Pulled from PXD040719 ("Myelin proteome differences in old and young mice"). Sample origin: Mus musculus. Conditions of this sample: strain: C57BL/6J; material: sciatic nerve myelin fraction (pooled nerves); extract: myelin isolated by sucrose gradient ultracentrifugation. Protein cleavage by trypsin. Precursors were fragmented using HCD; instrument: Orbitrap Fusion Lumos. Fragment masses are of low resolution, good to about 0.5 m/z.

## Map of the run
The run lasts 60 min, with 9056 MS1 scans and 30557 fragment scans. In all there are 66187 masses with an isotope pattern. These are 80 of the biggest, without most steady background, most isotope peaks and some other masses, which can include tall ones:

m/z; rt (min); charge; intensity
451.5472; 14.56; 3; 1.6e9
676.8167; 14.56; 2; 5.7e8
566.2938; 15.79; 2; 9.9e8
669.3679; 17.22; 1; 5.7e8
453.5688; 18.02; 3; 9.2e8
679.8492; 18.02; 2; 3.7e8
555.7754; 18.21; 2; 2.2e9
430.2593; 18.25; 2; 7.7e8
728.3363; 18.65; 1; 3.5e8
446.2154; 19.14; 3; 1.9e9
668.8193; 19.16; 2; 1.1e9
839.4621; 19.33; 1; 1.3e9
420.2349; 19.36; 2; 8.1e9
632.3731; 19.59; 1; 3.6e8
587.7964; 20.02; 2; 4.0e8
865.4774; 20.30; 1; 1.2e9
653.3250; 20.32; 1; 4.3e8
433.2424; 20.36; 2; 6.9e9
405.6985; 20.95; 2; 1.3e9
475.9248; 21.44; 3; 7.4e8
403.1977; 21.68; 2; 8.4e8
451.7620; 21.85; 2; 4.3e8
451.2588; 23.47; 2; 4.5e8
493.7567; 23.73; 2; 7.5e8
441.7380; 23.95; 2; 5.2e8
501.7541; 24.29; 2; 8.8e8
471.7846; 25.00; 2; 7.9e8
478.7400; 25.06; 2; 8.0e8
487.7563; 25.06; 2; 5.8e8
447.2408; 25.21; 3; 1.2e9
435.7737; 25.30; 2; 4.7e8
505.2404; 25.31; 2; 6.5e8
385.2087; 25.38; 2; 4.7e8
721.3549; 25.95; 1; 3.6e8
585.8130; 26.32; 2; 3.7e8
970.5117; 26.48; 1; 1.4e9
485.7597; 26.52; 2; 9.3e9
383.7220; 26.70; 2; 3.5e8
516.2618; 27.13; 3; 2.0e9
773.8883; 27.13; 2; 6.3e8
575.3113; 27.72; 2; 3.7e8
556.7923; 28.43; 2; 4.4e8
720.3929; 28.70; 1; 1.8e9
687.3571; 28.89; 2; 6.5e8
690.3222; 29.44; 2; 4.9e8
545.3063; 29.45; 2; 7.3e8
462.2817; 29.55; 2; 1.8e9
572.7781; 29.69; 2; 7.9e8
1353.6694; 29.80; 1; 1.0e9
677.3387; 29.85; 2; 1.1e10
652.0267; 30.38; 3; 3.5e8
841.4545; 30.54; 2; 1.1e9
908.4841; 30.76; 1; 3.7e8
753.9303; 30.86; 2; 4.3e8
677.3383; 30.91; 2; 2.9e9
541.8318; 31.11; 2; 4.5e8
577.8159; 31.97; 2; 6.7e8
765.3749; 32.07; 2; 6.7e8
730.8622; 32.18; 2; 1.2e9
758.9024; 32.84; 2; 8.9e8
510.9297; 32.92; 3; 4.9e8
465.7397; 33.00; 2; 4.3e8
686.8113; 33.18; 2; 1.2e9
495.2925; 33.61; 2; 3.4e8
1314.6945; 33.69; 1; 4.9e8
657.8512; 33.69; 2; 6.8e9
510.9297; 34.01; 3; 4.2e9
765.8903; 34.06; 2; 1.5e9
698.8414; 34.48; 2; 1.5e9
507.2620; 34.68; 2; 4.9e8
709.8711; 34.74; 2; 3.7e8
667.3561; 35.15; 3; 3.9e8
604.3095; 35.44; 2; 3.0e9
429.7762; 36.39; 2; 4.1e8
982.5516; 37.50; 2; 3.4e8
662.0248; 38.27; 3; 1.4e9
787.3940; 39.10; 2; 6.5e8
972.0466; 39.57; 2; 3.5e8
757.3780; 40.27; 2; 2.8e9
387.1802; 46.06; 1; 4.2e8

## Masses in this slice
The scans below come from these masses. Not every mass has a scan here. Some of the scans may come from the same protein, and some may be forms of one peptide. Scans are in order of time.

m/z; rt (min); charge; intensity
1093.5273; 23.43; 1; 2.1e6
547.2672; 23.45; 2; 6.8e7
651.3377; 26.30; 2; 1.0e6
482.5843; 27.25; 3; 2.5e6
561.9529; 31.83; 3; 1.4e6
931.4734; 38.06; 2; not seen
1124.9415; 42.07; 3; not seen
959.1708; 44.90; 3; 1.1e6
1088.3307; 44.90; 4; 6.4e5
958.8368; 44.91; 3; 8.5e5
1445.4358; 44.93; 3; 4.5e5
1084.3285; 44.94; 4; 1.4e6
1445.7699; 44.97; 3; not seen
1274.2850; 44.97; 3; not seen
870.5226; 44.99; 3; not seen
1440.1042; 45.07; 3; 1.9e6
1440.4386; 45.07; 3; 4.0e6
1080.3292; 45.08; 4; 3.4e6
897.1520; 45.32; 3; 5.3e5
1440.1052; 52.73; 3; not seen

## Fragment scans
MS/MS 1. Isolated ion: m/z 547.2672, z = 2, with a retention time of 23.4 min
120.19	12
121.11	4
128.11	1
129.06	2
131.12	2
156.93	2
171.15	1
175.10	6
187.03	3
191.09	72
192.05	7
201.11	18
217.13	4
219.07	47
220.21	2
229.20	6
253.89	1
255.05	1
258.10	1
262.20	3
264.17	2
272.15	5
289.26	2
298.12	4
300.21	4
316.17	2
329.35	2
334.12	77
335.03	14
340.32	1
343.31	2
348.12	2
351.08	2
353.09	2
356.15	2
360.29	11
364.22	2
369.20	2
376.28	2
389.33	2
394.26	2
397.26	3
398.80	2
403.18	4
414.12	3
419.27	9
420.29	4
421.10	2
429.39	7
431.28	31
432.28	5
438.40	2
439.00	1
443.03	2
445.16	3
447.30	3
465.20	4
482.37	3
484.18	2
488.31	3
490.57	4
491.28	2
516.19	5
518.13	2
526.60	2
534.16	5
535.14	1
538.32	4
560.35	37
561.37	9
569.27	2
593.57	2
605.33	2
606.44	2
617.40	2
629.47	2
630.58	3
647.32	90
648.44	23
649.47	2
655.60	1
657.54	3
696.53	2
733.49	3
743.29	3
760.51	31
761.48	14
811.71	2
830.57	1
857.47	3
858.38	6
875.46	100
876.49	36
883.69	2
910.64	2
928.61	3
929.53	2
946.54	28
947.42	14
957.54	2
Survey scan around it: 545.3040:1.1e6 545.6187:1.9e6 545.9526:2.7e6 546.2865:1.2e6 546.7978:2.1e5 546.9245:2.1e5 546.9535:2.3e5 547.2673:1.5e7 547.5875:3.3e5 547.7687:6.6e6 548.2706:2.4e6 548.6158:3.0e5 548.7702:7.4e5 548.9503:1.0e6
Best hit: FADLSEAANR (confident)
Protein: Vimentin (Vim, P20152)
Peak annotations: 175.10 -> y1, 289.26 -> y2, 360.29 -> y3, 431.28 -> y4, 560.35 -> y5, 647.32 -> y6, 760.51 -> y7, 875.46 -> y8, 946.54 -> y9, 219.07 -> b2, 334.12 -> b3, 447.30 -> b4, 857.47 -> y8-H2O, 201.11 -> b2-H2O, 316.17 -> b3-H2O, 516.19 -> b5-H2O, 191.09 -> a2, 419.27 -> a4, 538.32 -> prec-H2O++, 432.28 -> y4 13C, 561.37 -> y5 13C, 648.44 -> y6 13C, 761.48 -> y7 13C, 876.49 -> y8 13C, 947.42 -> y9 13C

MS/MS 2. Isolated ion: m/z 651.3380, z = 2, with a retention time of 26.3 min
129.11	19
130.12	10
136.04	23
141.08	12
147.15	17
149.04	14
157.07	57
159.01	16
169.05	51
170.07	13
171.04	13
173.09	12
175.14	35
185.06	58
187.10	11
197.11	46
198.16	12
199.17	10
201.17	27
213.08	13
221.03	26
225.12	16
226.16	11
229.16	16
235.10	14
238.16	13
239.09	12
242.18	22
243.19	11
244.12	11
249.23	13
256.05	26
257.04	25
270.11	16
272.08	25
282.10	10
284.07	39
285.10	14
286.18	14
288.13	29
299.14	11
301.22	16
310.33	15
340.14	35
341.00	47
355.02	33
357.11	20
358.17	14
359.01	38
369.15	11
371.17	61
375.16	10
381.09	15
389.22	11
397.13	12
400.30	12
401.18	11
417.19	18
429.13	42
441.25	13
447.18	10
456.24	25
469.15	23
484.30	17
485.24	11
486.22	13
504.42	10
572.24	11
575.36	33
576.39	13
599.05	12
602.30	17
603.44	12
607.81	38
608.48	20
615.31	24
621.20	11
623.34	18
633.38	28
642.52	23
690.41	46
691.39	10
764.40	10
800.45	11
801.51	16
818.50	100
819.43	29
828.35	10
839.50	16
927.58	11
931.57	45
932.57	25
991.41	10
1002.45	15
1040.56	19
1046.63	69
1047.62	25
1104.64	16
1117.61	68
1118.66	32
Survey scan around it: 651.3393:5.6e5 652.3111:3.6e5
Best hit: SPADIQDSSIIR (confident)
Protein: Rho-related BTB domain-containing protein 3 (Rhobtb3, Q9CTN4)
Peak annotations: 175.14 -> y1, 288.13 -> y2, 575.36 -> y5, 690.41 -> y6, 818.50 -> y7, 931.57 -> y8, 1046.63 -> y9, 1117.61 -> y10, 607.81 -> y11++, 185.06 -> b2, 256.05 -> b3, 371.17 -> b4, 484.30 -> b5, 800.45 -> y7-H2O, 238.16 -> b3-H2O, 456.24 -> a5, 157.07 -> a2 or y1-H2O, 642.52 -> prec-H2O++, 576.39 -> y5 13C, 691.39 -> y6 13C, 819.43 -> y7 13C, 932.57 -> y8 13C, 1047.62 -> y9 13C, 1118.66 -> y10 13C

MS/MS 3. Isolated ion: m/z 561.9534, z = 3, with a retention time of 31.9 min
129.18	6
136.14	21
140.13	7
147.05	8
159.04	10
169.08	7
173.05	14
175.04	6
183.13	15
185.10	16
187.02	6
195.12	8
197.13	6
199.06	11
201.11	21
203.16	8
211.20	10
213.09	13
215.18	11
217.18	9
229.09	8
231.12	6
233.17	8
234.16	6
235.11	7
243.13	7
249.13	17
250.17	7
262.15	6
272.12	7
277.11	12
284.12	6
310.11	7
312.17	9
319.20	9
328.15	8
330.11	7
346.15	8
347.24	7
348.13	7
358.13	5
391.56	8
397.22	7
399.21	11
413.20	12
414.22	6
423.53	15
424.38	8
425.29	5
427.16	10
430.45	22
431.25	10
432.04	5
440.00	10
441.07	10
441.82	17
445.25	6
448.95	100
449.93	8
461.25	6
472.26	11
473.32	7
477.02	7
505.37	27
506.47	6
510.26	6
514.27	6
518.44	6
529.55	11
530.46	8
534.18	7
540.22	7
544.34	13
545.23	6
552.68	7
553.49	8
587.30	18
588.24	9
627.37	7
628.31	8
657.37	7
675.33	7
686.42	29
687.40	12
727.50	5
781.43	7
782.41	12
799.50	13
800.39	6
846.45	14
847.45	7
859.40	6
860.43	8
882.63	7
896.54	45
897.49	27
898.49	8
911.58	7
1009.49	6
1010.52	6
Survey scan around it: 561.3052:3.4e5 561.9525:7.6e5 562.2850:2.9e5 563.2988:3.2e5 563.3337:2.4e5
Best hit: ETN[Deamidated]LESLPLVDTHSK (confident)
Protein: Vimentin (Vim, P20152)
Peak annotations: 472.26 -> y4, 587.30 -> y5, 686.42 -> y6, 799.50 -> y7, 896.54 -> y8, 448.95 -> y8++, 505.37 -> y9++, 727.50 -> y13++, 231.12 -> b2, 346.15 -> b3, 675.33 -> b6, 129.18 -> y1-H2O, 217.18 -> y2-NH3, 782.41 -> y7-NH3, 213.09 -> b2-H2O, 328.15 -> b3-H2O, 203.16 -> a2, 687.40 -> y6 13C, 800.39 -> y7 13C, 897.49 -> y8 13C

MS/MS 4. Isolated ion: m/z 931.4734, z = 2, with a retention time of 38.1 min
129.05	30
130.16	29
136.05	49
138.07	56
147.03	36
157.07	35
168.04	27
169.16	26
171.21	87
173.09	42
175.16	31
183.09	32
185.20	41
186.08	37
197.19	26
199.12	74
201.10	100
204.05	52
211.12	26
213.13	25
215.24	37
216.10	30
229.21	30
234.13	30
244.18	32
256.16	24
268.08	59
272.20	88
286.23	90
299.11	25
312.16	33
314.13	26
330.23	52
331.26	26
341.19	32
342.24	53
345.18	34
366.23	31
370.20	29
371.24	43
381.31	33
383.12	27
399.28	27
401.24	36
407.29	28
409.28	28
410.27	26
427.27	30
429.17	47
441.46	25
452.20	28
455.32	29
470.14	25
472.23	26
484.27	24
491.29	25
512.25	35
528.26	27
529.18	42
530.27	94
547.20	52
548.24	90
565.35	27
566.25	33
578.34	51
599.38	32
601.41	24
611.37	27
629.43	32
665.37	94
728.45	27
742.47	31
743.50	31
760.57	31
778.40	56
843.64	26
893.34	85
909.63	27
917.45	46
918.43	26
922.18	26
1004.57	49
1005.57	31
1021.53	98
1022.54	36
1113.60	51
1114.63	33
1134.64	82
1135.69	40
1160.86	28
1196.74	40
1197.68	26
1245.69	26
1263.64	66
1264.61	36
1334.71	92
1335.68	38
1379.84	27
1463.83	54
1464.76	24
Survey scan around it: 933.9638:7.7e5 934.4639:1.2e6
Best hit: VVSLEAELQDISSQESK (confident)
Protein: Unconventional myosin-XVIIIa (Myo18a, Q9JMH9)
Peak annotations: 147.03 -> y1, 234.13 -> y2, 491.29 -> y4, 578.34 -> y5, 665.37 -> y6, 778.40 -> y7, 893.34 -> y8, 1021.53 -> y9, 1134.64 -> y10, 1263.64 -> y11, 1334.71 -> y12, 1463.83 -> y13, 199.12 -> b2, 286.23 -> b3, 399.28 -> b4, 528.26 -> b5, 599.38 -> b6, 728.45 -> b7, 1245.69 -> y11-H2O, 381.31 -> b4-H2O, 171.21 -> a2, 1022.54 -> y9 13C, 1135.69 -> y10 13C, 1264.61 -> y11 13C, 1335.68 -> y12 13C, 1464.76 -> y13 13C

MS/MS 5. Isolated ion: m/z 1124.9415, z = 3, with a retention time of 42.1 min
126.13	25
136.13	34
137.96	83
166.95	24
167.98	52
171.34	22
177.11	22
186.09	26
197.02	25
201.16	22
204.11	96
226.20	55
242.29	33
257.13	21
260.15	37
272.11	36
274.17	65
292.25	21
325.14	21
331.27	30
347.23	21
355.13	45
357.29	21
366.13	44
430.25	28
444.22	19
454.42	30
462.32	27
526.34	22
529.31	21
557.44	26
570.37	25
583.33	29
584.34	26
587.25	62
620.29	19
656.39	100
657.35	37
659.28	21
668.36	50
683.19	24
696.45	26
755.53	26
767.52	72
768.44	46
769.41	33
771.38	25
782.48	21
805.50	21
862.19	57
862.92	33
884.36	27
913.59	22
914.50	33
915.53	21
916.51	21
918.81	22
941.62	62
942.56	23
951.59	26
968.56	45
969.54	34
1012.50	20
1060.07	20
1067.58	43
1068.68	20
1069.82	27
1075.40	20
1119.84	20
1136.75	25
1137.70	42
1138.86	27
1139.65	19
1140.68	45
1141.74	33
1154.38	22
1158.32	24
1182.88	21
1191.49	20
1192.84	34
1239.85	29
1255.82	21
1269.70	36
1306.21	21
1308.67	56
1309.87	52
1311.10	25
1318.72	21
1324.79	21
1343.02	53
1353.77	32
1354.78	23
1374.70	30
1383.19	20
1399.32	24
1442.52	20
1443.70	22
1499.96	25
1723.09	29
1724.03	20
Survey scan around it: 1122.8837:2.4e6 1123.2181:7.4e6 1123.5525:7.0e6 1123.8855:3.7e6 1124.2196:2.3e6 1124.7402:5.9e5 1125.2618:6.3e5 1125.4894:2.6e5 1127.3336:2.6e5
Best hit: LSALECLEGM[Oxidation]ASGLYSELFTLLISLVNRALK as its M+2 isotope (unlikely)
Protein: Unconventional myosin-XVIIIa (Myo18a, Q9JMH9), if the peptide is right
Peak annotations: 260.15 -> y2, 331.27 -> y3, 1239.85 -> y11, 201.16 -> b2, 272.11 -> b3, 916.51 -> b9, 242.29 -> y2-H2O, 583.33 -> y5-H2O, 357.29 -> a4, 136.13 -> Y immonium

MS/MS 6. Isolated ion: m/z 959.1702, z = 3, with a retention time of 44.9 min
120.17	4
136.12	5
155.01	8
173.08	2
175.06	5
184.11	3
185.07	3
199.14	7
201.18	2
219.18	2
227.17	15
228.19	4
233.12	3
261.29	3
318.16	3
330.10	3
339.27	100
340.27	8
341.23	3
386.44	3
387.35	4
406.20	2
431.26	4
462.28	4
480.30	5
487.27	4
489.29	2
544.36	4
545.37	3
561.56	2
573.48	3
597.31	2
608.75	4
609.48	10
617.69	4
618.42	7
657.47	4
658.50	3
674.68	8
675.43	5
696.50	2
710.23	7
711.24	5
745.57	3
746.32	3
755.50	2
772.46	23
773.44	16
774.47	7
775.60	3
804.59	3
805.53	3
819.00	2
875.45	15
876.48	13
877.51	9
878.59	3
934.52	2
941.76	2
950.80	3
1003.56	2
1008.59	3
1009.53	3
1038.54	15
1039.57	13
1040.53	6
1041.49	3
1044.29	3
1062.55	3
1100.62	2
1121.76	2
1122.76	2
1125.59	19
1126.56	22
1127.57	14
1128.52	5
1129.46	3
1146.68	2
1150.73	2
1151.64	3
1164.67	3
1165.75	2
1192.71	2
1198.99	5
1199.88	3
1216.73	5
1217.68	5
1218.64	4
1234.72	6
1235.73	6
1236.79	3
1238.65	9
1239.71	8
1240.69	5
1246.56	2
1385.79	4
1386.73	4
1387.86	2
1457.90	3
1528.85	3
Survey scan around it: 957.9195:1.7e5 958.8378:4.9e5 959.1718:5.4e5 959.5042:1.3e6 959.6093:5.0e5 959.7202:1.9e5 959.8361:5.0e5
Best hit: ILIFGLFEETALAAFLSYCPGMGAALR as its M+1 isotope (confident)
Protein: Sodium/potassium-transporting ATPase subunit alpha-1 (Atp1a1, Q8VDN2)
Peak annotations: 618.42 -> y6, 675.43 -> y7, 772.46 -> y8, 875.45 -> y9, 1038.54 -> y10, 1125.59 -> y11, 1238.65 -> y12, 1385.79 -> y13, 227.17 -> b2, 544.36 -> b5, 657.47 -> b6, 804.59 -> b7, 1062.55 -> b9, 1234.72 -> b11, 819.00 -> b15++, 1216.73 -> b11-H2O, 120.17 -> F immonium, 136.12 -> Y immonium, 1239.71 -> y12 13C

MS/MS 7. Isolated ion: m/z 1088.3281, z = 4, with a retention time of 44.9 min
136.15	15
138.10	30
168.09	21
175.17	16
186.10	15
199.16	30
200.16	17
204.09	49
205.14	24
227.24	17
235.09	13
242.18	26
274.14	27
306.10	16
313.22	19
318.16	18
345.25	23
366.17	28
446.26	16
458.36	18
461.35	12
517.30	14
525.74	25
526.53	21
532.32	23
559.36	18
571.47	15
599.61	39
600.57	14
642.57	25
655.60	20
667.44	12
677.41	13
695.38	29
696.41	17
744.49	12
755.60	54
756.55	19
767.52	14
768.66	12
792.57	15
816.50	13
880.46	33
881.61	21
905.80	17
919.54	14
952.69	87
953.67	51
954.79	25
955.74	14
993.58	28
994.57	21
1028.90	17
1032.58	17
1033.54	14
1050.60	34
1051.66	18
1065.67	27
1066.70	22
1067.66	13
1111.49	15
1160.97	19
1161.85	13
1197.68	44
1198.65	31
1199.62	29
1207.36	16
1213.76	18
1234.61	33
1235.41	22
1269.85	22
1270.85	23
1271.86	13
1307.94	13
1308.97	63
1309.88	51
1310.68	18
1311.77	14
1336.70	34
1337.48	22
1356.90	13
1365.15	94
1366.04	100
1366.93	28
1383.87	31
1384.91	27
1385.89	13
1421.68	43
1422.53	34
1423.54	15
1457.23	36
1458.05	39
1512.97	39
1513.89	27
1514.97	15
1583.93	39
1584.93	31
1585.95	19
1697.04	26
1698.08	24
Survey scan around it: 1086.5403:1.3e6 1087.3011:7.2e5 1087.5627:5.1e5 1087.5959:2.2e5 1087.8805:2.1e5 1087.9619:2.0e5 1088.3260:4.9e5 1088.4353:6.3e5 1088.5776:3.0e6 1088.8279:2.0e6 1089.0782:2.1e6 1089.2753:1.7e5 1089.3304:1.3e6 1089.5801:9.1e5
Best hit: LISM[Oxidation]AYGQIGM[Oxidation]IQALGGFFTYFVILAENGFLPFHLLGIR (confident)
Protein: Sodium/potassium-transporting ATPase subunit alpha-1 (Atp1a1, Q8VDN2)
Peak annotations: 175.17 -> y1, 345.25 -> y3, 458.36 -> y4, 571.47 -> y5, 952.69 -> y8, 1065.67 -> y9, 1269.85 -> y11, 1383.87 -> y12, 1512.97 -> y13, 1583.93 -> y14, 792.57 -> y14++, 1697.04 -> y15, 905.80 -> y16++, 1028.90 -> y18++, 1160.97 -> y20++, 1234.61 -> y21++, 1307.94 -> y22++, 1336.70 -> y23++, 1365.15 -> y24++, 1421.68 -> y25++, 1457.23 -> y26++, 227.24 -> b2, 461.35 -> b4, 532.32 -> b5, 695.38 -> b6, 880.46 -> b8, 993.58 -> b9, 1050.60 -> b10, 1197.68 -> b11, 755.60 -> b14++, 677.41 -> b6-H2O, 1032.58 -> b10-H2O, 199.16 -> a2, 667.44 -> a6, 136.15 -> Y immonium, 696.41 -> b6 13C, 881.61 -> b8 13C, 953.67 -> y8 13C, 994.57 -> b9 13C, 1051.66 -> b10 13C, 1198.65 -> b11 13C, 1384.91 -> y12 13C, 1513.89 -> y13 13C, 1584.93 -> y14 13C, 1698.08 -> y15 13C

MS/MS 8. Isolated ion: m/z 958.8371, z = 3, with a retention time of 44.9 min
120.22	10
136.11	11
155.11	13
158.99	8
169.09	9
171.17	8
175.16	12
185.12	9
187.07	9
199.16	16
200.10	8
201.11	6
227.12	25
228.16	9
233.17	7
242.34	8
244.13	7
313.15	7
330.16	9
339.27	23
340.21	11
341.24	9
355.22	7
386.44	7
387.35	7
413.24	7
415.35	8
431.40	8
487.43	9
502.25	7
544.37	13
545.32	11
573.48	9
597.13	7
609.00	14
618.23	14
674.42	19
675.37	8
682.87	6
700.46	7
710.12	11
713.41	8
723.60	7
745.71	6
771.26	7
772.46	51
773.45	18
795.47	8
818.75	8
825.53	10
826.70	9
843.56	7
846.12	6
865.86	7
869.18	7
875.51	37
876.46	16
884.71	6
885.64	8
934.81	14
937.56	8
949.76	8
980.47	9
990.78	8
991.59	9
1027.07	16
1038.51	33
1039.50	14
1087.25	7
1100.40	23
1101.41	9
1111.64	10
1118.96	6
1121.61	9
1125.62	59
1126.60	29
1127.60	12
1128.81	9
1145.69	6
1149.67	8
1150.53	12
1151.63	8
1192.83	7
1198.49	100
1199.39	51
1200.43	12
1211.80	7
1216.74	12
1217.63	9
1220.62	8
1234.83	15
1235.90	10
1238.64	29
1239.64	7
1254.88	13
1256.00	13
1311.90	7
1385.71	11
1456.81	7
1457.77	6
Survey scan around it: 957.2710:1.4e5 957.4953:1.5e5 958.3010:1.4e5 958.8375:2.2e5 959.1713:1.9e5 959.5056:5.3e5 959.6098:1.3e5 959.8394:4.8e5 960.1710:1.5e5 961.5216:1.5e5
Best hit: ILIFGLFEETALAAFLSYCPGMGAALR (confident)
Protein: Sodium/potassium-transporting ATPase subunit alpha-1 (Atp1a1, Q8VDN2)
Peak annotations: 175.16 -> y1, 618.23 -> y6, 675.37 -> y7, 772.46 -> y8, 875.51 -> y9, 1038.51 -> y10, 1125.62 -> y11, 1238.64 -> y12, 1385.71 -> y13, 1456.81 -> y14, 227.12 -> b2, 544.37 -> b5, 1234.83 -> b11, 710.12 -> b13++, 413.24 -> y4-NH3, 1220.62 -> y12-H2O, 1027.07 -> y20-H2O++, 1145.69 -> b10-H2O, 1216.74 -> b11-H2O, 991.59 -> b18-H2O++, 199.16 -> a2, 487.43 -> y5 or b4, 120.22 -> F immonium, 136.11 -> Y immonium, 773.45 -> y8 13C, 876.46 -> y9 13C, 1039.50 -> y10 13C, 1126.60 -> y11 13C, 1217.63 -> b11-H2O 13C, 1235.90 -> b11 13C, 1239.64 -> y12 13C, 1457.77 -> y14 13C

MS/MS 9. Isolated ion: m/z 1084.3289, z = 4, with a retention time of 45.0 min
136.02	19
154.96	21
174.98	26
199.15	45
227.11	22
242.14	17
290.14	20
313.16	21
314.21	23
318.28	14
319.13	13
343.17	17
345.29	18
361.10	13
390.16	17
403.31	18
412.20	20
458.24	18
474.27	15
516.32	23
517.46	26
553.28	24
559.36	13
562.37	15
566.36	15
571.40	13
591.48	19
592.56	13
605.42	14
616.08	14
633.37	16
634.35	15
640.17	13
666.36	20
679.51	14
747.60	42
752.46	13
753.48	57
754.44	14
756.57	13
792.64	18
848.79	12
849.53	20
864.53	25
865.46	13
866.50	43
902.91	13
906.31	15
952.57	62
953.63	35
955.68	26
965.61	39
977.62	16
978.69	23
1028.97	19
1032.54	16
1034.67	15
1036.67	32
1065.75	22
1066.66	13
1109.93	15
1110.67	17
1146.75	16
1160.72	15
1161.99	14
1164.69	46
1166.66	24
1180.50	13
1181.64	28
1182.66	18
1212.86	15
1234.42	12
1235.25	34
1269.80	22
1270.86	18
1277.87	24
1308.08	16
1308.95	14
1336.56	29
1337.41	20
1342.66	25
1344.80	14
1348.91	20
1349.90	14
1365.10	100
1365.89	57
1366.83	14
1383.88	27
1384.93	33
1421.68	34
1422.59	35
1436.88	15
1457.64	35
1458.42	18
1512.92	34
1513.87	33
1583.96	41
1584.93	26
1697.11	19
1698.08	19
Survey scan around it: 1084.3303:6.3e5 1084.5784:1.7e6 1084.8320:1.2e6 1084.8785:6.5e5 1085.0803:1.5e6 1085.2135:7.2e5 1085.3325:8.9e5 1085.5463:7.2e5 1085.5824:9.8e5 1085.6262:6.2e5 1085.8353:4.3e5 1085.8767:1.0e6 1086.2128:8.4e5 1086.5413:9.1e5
Relative to scan 7, the neutral mass is about 16.00 Da lighter. The peaks in common include scan 7's y14++, y15, y20++, y21++, y22++, y23++, y24++ and y25++. Moved by the same mass: scan 7's b5 to 516.32, b6 to 679.51, b8 to 864.53, b9 to 977.62, b10 to 1034.67.
Best hit: LISMAYGQIGM[Oxidation]IQALGGFFTYFVILAENGFLPFHLLGIR (confident)
Protein: Sodium/potassium-transporting ATPase subunit alpha-1 (Atp1a1, Q8VDN2)
Peak annotations: 345.29 -> y3, 458.24 -> y4, 571.40 -> y5, 952.57 -> y8, 1065.75 -> y9, 1212.86 -> y10, 1269.80 -> y11, 1383.88 -> y12, 1512.92 -> y13, 1583.96 -> y14, 792.64 -> y14++, 1697.11 -> y15, 1160.72 -> y20++, 1234.42 -> y21++, 1308.08 -> y22++, 1336.56 -> y23++, 1365.10 -> y24++, 1421.68 -> y25++, 314.21 -> b3, 516.32 -> b5, 679.51 -> b6, 864.53 -> b8, 977.62 -> b9, 1034.67 -> b10, 1181.64 -> b11, 747.60 -> b14++, 199.15 -> a2, 136.02 -> Y immonium, 865.46 -> b8 13C, 953.63 -> y8 13C, 1066.66 -> y9 13C, 1182.66 -> b11 13C, 1270.86 -> y11 13C, 1513.87 -> y13 13C, 1584.93 -> y14 13C, 1698.08 -> y15 13C

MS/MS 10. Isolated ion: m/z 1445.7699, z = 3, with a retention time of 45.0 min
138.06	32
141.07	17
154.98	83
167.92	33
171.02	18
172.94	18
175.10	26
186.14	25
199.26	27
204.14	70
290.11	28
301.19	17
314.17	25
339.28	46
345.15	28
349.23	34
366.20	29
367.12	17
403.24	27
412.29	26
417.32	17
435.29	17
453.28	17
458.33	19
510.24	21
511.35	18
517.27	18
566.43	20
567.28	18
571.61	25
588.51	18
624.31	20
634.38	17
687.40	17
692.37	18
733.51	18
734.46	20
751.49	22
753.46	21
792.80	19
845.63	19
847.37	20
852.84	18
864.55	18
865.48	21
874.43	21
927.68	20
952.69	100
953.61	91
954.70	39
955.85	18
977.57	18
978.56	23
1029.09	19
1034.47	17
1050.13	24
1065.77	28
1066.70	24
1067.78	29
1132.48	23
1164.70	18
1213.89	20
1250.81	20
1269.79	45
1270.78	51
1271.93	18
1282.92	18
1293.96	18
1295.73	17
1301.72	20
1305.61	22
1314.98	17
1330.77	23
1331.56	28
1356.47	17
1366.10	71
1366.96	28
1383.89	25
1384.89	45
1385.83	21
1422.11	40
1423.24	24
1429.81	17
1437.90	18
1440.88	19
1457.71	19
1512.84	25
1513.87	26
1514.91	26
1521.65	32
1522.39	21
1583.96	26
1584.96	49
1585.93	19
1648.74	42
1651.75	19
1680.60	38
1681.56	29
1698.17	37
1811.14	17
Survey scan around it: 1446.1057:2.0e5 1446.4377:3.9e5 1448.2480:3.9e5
Relative to scan 9, the neutral mass is about 1.00 Da heavier. Shared peaks include scan 9's b8, b9, y4, y5, y8, y9, y11 and y25++.
Best hit: LISMAYGQIGM[Oxidation]IQALGGFFTYFVILAEN[Deamidated]GFLPFHLLGIR (likely)
Protein: Sodium/potassium-transporting ATPase subunit alpha-1 (Atp1a1, Q8VDN2), if the peptide is right
Peak annotations: 175.10 -> y1, 458.33 -> y4, 571.61 -> y5, 952.69 -> y8, 1065.77 -> y9, 1269.79 -> y11, 1384.89 -> y12, 1513.87 -> y13, 1584.96 -> y14, 1698.17 -> y15, 1811.14 -> y16, 1422.11 -> y25++, 1457.71 -> y26++, 1521.65 -> y27++, 1651.75 -> y29++, 314.17 -> b3, 864.55 -> b8, 977.57 -> b9, 1213.89 -> b22++, 1356.47 -> y24-H2O++, 199.26 -> a2, 417.32 -> a4, 1385.83 -> y12 13C, 1514.91 -> y13 13C, 1585.93 -> y14 13C

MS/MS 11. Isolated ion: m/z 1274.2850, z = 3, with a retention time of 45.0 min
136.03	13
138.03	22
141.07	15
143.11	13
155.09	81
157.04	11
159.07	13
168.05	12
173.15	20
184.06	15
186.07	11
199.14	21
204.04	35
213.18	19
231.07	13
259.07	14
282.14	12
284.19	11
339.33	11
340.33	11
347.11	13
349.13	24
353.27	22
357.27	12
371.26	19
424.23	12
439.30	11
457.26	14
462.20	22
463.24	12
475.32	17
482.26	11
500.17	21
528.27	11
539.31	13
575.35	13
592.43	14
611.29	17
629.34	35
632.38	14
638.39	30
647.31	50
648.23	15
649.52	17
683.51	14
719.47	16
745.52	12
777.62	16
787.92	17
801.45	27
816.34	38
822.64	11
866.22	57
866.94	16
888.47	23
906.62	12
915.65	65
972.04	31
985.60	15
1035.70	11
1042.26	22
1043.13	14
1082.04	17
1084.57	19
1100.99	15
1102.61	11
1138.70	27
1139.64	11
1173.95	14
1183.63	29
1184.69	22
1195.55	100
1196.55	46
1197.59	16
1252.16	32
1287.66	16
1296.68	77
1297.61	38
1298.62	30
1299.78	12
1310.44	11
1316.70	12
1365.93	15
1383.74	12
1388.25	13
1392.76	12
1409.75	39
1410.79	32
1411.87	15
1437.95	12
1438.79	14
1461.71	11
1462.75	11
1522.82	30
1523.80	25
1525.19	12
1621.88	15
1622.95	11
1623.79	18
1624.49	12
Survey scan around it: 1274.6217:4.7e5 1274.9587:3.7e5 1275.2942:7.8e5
Best hit: SATEEEPPNDDLYLGVVLSAVVIITGCFSYYQEAK (probable)
Protein: Sodium/potassium-transporting ATPase subunit alpha-1 (Atp1a1, Q8VDN2)
Peak annotations: 475.32 -> y4, 638.39 -> y5, 801.45 -> y6, 888.47 -> y7, 1138.70 -> y9, 1195.55 -> y10, 1296.68 -> y11, 1409.75 -> y12, 1522.82 -> y13, 1621.88 -> y14, 159.07 -> b2, 647.31 -> b6, 1461.71 -> b13, 866.22 -> b16++, 915.65 -> b17++, 972.04 -> b18++, 371.26 -> b4-H2O, 629.34 -> b6-H2O, 906.62 -> b17-H2O++, 1042.26 -> b20-H2O++, 136.03 -> Y immonium, 648.23 -> b6 13C, 1139.64 -> y9 13C, 1196.55 -> y10 13C, 1297.61 -> y11 13C, 1410.79 -> y12 13C, 1462.75 -> b13 13C, 1523.80 -> y13 13C, 1622.95 -> y14 13C

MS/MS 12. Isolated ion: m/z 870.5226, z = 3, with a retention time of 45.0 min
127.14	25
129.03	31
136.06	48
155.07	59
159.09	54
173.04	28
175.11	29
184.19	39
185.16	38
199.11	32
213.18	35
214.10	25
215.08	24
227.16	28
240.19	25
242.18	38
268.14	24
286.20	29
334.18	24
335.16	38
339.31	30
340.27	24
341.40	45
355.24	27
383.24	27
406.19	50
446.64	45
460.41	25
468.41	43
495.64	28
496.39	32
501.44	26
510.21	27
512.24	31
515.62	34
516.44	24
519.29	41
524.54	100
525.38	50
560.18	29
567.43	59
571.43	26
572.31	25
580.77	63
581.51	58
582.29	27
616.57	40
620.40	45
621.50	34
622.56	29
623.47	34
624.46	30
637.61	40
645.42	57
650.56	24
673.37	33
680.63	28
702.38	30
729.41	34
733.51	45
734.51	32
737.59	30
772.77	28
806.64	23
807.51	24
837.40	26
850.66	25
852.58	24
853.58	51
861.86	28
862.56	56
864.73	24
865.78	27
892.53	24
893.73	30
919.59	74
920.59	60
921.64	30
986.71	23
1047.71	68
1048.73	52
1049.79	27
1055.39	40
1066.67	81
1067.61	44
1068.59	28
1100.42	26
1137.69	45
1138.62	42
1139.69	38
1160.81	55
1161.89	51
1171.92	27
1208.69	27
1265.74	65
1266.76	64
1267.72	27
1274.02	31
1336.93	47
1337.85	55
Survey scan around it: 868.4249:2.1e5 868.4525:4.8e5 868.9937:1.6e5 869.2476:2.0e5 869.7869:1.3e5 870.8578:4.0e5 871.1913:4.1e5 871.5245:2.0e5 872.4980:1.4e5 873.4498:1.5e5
Best hit: GPLGVLRLLQLLAGAAFWITIATSK (confident)
Protein: MARVEL domain-containing protein 1 (Marveld1, Q7TQJ1)
Peak annotations: 335.16 -> y3, 406.19 -> y4, 519.29 -> y5, 620.40 -> y6, 733.51 -> y7, 919.59 -> y8, 1066.67 -> y9, 1137.69 -> y10, 1208.69 -> y11, 1265.74 -> y12, 1171.92 -> y22++, 155.07 -> b2, 268.14 -> b3, 806.64 -> b8, 1047.71 -> b10, 524.54 -> b10++, 1160.81 -> b11, 637.61 -> b12++, 673.37 -> b13++, 772.77 -> b16++, 501.44 -> y5-H2O, 986.71 -> b19-H2O++, 127.14 -> a2, 240.19 -> a3, 460.41 -> b9++ or y8++, 864.73 -> prec-H2O+++, 159.09 -> W immonium, 1048.73 -> b10 13C, 1067.61 -> y9 13C, 1161.89 -> b11 13C, 1266.76 -> y12 13C

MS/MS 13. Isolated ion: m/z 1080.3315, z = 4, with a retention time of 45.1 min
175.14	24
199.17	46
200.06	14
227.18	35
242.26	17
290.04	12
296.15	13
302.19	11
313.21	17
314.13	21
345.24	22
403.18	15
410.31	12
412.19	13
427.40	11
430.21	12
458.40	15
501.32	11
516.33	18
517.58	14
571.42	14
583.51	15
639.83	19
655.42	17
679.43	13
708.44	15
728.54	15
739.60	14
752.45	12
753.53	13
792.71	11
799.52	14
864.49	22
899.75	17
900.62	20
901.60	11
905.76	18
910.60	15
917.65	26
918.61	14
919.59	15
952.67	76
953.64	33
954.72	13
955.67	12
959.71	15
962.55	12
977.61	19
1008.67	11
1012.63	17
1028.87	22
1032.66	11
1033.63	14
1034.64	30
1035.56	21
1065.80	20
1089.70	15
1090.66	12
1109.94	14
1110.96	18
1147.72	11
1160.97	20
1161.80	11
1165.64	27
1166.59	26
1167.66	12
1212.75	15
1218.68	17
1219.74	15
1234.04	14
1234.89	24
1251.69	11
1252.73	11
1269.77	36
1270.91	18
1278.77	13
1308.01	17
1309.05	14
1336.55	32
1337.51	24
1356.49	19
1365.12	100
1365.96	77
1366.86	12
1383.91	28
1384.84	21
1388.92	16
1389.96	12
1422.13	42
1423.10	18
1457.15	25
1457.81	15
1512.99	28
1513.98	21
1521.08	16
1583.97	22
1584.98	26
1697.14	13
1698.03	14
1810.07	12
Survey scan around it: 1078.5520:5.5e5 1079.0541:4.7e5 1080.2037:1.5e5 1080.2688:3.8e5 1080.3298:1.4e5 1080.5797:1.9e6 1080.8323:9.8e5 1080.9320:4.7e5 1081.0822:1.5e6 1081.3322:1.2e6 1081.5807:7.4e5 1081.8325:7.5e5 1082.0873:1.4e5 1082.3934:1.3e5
Against scan 9, this peptide measures about 15.99 Da lighter. Recurring here: scan 9's y12, y13, y14, y14++, y15, y20++, y22++ and y23++. Shifted by that mass: that scan's b11 to 1165.64.
Best hit: LISMAYGQIGMIQALGGFFTYFVILAENGFLPFHLLGIR (confident)
Protein: Sodium/potassium-transporting ATPase subunit alpha-1 (Atp1a1, Q8VDN2)
Peak annotations: 175.14 -> y1, 345.24 -> y3, 458.40 -> y4, 571.42 -> y5, 952.67 -> y8, 1065.80 -> y9, 1212.75 -> y10, 1269.77 -> y11, 1383.91 -> y12, 1512.99 -> y13, 1583.97 -> y14, 792.71 -> y14++, 1697.14 -> y15, 1810.07 -> y16, 905.76 -> y16++, 1028.87 -> y18++, 1160.97 -> y20++, 1308.01 -> y22++, 1336.55 -> y23++, 1457.15 -> y26++, 1521.08 -> y27++, 227.18 -> b2, 516.33 -> b5, 679.43 -> b6, 864.49 -> b8, 977.61 -> b9, 1034.64 -> b10, 1165.64 -> b11, 1278.77 -> b12, 199.17 -> a2, 708.44 -> y6 or a7, 1365.12 -> y24++ or y37+++, 953.64 -> y8 13C, 1035.56 -> b10 13C, 1270.91 -> y11 13C, 1384.84 -> y12 13C, 1513.98 -> y13 13C, 1584.98 -> y14 13C, 1698.03 -> y15 13C

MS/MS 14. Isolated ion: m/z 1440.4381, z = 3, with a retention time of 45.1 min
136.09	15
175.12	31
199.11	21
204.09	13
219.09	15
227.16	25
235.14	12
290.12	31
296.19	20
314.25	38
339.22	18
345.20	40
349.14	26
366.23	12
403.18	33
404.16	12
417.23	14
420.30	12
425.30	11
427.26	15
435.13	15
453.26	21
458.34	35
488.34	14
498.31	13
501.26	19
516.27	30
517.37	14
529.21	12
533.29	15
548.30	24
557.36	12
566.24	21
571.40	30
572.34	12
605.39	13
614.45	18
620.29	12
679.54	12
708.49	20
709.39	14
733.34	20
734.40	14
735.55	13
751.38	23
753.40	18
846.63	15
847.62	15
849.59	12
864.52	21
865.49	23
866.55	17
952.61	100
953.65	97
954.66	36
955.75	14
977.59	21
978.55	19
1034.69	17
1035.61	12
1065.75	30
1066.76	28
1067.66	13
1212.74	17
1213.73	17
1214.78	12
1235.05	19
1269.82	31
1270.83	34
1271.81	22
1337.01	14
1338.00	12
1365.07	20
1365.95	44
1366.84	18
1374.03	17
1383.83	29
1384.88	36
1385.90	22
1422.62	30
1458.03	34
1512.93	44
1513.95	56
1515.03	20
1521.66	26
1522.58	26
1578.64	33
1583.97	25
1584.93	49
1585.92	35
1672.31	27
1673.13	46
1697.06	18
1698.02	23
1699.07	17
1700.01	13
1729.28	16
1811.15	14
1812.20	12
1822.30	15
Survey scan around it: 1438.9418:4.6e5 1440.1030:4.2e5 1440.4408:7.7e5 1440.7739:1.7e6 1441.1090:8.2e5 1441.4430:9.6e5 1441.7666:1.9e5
Against scan 13, the neutral mass is about 1.00 Da heavier. Recurring here: that scan's y3, y4, y5, y8, y9, y10, y11 and y23++.
Best hit: LISMAYGQIGMIQALGGFFTYFVILAEN[Deamidated]GFLPFHLLGIR (likely)
Protein: Sodium/potassium-transporting ATPase subunit alpha-1 (Atp1a1, Q8VDN2), if the peptide is right
Peak annotations: 175.12 -> y1, 345.20 -> y3, 458.34 -> y4, 571.40 -> y5, 708.49 -> y6, 952.61 -> y8, 1065.75 -> y9, 1212.74 -> y10, 1269.82 -> y11, 1384.88 -> y12, 1513.95 -> y13, 1584.93 -> y14, 1698.02 -> y15, 849.59 -> y15++, 1811.15 -> y16, 1235.05 -> y21++, 1337.01 -> y23++, 1521.66 -> y27++, 227.16 -> b2, 314.25 -> b3, 516.27 -> b5, 864.52 -> b8, 977.59 -> b9, 1034.69 -> b10, 296.19 -> b3-H2O, 427.26 -> b4-H2O, 498.31 -> b5-H2O, 488.34 -> a5, 1365.07 -> y24++ or y37+++, 136.09 -> Y immonium, 517.37 -> b5 13C, 572.34 -> y5 13C, 1035.61 -> b10 13C, 1385.90 -> y12 13C, 1515.03 -> y13 13C, 1585.92 -> y14 13C, 1699.07 -> y15 13C, 1812.20 -> y16 13C

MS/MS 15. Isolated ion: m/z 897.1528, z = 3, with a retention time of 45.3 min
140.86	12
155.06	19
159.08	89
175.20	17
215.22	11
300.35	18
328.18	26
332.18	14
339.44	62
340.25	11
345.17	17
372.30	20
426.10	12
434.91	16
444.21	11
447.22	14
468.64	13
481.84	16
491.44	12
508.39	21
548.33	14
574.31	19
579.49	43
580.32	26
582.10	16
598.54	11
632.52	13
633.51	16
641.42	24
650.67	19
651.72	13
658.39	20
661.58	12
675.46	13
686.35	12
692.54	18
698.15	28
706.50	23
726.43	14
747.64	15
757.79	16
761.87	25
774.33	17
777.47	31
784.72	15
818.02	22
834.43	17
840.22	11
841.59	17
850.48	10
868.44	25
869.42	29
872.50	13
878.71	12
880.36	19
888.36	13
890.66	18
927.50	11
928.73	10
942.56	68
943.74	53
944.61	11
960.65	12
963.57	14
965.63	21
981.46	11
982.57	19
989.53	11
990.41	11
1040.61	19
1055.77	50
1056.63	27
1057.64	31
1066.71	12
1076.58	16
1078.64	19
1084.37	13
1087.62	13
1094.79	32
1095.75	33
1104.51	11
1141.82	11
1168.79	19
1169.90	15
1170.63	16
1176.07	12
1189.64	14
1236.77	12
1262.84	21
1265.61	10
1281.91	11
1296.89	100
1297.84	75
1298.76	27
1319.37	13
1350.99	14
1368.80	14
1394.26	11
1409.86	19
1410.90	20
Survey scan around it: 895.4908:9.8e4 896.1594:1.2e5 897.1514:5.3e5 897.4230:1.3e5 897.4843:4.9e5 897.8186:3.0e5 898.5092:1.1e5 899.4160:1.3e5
Best hit: QLFGGFSMLLWIGAILCFLAYGIR (confident)
Protein: Sodium/potassium-transporting ATPase subunit alpha-1 (Atp1a1, Q8VDN2)
Peak annotations: 175.20 -> y1, 508.39 -> y4, 579.49 -> y5, 692.54 -> y6, 942.56 -> y8, 1055.77 -> y9, 1168.79 -> y10, 1296.89 -> y12, 1409.86 -> y13, 818.02 -> b15++, 372.30 -> b3-NH3, 1066.71 -> a10, 491.44 -> y4-NH3 or b9++, 159.08 -> W immonium, 1056.63 -> y9 13C, 1169.90 -> y10 13C, 1297.84 -> y12 13C, 1410.90 -> y13 13C

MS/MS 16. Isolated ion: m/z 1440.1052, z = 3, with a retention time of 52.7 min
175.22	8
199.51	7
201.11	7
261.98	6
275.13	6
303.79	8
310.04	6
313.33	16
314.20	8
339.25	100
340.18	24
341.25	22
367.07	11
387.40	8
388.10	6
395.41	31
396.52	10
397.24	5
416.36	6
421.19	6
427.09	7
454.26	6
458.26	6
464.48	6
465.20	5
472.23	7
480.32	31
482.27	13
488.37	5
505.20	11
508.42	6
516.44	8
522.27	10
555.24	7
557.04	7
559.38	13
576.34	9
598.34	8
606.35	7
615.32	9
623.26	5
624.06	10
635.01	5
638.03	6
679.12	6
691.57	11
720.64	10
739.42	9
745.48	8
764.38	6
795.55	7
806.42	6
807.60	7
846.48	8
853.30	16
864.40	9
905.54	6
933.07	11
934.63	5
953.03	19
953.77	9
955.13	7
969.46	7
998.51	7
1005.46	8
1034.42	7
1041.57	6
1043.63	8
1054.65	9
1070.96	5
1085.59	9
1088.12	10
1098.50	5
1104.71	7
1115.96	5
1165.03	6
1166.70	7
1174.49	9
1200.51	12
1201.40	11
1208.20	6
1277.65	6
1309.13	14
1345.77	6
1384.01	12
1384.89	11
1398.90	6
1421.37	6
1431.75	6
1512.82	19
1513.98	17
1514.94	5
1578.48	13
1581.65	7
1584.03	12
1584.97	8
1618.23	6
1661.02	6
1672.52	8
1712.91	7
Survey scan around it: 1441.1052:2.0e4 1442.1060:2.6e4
The same neutral mass as scan 13, at another charge, but 8 min later. Shared peaks include scan 13's b5, b8, y1, y12, y13 and y14.
Best hit: LISMAYGQIGMIQALGGFFTYFVILAENGFLPFHLLGIR (probable)
Protein: Sodium/potassium-transporting ATPase subunit alpha-1 (Atp1a1, Q8VDN2)
Peak annotations: 175.22 -> y1, 1384.01 -> y12, 1512.82 -> y13, 1584.03 -> y14, 1421.37 -> y25++, 516.44 -> b5, 864.40 -> b8, 853.30 -> b17++, 691.57 -> y6-NH3, 934.63 -> y8-H2O, 846.48 -> b8-H2O, 1384.89 -> y12 13C, 1513.98 -> y13 13C, 1584.97 -> y14 13C

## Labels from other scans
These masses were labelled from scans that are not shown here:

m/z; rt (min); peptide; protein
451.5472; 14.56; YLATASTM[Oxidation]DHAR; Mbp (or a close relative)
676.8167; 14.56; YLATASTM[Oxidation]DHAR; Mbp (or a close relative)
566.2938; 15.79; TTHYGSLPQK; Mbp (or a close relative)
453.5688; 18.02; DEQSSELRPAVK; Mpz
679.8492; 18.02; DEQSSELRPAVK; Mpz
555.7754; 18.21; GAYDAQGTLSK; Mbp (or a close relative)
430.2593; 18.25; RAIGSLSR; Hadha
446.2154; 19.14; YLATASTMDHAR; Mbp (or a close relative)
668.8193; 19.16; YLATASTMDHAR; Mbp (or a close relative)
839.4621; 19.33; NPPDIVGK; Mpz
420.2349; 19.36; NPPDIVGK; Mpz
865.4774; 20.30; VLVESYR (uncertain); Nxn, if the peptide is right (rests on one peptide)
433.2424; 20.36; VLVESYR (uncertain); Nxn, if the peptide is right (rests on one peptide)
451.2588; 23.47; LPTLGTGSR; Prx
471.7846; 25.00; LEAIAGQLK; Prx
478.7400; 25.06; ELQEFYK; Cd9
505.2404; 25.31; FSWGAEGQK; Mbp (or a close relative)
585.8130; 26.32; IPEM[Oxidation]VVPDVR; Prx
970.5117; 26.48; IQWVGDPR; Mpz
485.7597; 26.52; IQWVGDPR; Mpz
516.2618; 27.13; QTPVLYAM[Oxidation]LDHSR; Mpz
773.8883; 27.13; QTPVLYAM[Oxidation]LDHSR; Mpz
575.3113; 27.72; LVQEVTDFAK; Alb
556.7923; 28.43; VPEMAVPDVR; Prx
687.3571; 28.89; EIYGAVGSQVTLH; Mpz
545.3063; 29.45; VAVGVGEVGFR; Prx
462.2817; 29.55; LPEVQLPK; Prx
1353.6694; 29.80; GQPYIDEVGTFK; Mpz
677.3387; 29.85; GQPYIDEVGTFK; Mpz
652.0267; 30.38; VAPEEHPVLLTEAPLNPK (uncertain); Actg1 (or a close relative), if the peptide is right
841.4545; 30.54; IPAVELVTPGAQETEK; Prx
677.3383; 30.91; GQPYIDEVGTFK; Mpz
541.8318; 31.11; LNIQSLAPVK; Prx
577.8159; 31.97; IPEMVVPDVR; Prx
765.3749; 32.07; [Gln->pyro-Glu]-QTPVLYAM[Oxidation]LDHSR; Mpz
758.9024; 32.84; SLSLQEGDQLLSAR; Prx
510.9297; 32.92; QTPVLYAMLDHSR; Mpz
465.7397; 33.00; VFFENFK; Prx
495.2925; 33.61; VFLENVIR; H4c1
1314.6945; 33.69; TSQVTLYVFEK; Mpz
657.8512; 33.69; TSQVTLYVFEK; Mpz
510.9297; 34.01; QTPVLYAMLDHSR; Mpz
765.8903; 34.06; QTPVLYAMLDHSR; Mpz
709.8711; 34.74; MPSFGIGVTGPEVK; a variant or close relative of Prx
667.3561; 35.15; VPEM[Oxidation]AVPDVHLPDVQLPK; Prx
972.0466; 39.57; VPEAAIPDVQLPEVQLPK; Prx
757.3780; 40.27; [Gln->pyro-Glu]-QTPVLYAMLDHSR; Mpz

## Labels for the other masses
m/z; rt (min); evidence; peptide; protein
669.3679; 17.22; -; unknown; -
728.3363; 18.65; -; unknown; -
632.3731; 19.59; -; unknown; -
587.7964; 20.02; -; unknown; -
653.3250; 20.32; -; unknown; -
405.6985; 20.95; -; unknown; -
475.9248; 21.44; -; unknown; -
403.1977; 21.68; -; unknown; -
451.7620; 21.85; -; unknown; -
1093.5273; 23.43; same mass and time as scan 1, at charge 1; FADLSEAANR; Vim
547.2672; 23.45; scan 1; FADLSEAANR; Vim
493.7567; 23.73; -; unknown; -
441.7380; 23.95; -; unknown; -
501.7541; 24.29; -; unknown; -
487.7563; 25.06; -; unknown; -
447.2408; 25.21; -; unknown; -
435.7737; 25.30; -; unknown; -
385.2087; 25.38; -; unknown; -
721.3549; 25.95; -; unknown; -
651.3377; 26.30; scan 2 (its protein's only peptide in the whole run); SPADIQDSSIIR; Rhobtb3 (rests on one peptide)
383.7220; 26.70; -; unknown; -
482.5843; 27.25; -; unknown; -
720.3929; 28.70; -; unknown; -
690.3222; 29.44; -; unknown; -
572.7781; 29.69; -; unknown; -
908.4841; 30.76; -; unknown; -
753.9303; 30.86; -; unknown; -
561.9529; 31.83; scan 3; ETN[Deamidated]LESLPLVDTHSK; Vim
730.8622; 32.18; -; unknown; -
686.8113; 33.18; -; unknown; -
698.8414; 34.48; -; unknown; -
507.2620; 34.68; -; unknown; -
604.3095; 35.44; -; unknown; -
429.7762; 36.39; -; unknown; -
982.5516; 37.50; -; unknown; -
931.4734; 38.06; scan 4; VVSLEAELQDISSQESK; Myo18a
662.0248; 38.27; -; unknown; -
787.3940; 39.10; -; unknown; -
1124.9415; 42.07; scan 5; LSALECLEGM[Oxidation]ASGLYSELFTLLISLVNRALK as its M+2 isotope (only a guess); Myo18a, if the peptide is right
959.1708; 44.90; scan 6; ILIFGLFEETALAAFLSYCPGMGAALR as its M+1 isotope; Atp1a1
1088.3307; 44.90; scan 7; LISM[Oxidation]AYGQIGM[Oxidation]IQALGGFFTYFVILAENGFLPFHLLGIR; Atp1a1
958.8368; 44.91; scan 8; ILIFGLFEETALAAFLSYCPGMGAALR; Atp1a1
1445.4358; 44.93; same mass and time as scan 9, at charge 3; LISMAYGQIGM[Oxidation]IQALGGFFTYFVILAENGFLPFHLLGIR; Atp1a1
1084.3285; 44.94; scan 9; LISMAYGQIGM[Oxidation]IQALGGFFTYFVILAENGFLPFHLLGIR; Atp1a1
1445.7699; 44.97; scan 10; LISMAYGQIGM[Oxidation]IQALGGFFTYFVILAEN[Deamidated]GFLPFHLLGIR (uncertain); Atp1a1, if the peptide is right
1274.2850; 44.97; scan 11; SATEEEPPNDDLYLGVVLSAVVIITGCFSYYQEAK; Atp1a1
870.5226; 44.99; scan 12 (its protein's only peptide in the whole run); GPLGVLRLLQLLAGAAFWITIATSK; Marveld1 (rests on one peptide)
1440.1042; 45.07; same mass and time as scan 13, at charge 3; LISMAYGQIGMIQALGGFFTYFVILAENGFLPFHLLGIR; Atp1a1
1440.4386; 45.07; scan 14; LISMAYGQIGMIQALGGFFTYFVILAEN[Deamidated]GFLPFHLLGIR (uncertain); Atp1a1, if the peptide is right
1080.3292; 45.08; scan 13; LISMAYGQIGMIQALGGFFTYFVILAENGFLPFHLLGIR; Atp1a1
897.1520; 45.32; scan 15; QLFGGFSMLLWIGAILCFLAYGIR; Atp1a1
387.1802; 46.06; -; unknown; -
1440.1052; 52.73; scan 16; LISMAYGQIGMIQALGGFFTYFVILAENGFLPFHLLGIR; Atp1a1

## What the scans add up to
- Scans 1 and 3: 2 peptides of Vimentin (Vim, P20152). These scans cover residues 295-304 and 425-439 of its 466 residues.
- Scans 6, 7, 8, 9, 11, 13, 15 and 16: 4 peptides of Sodium/potassium-transporting ATPase subunit alpha-1 (Atp1a1, Q8VDN2). These scans cover residues 95-153, 849-887 and 953-979 of its 1023 residues. Scans 10 and 14 may belong here too.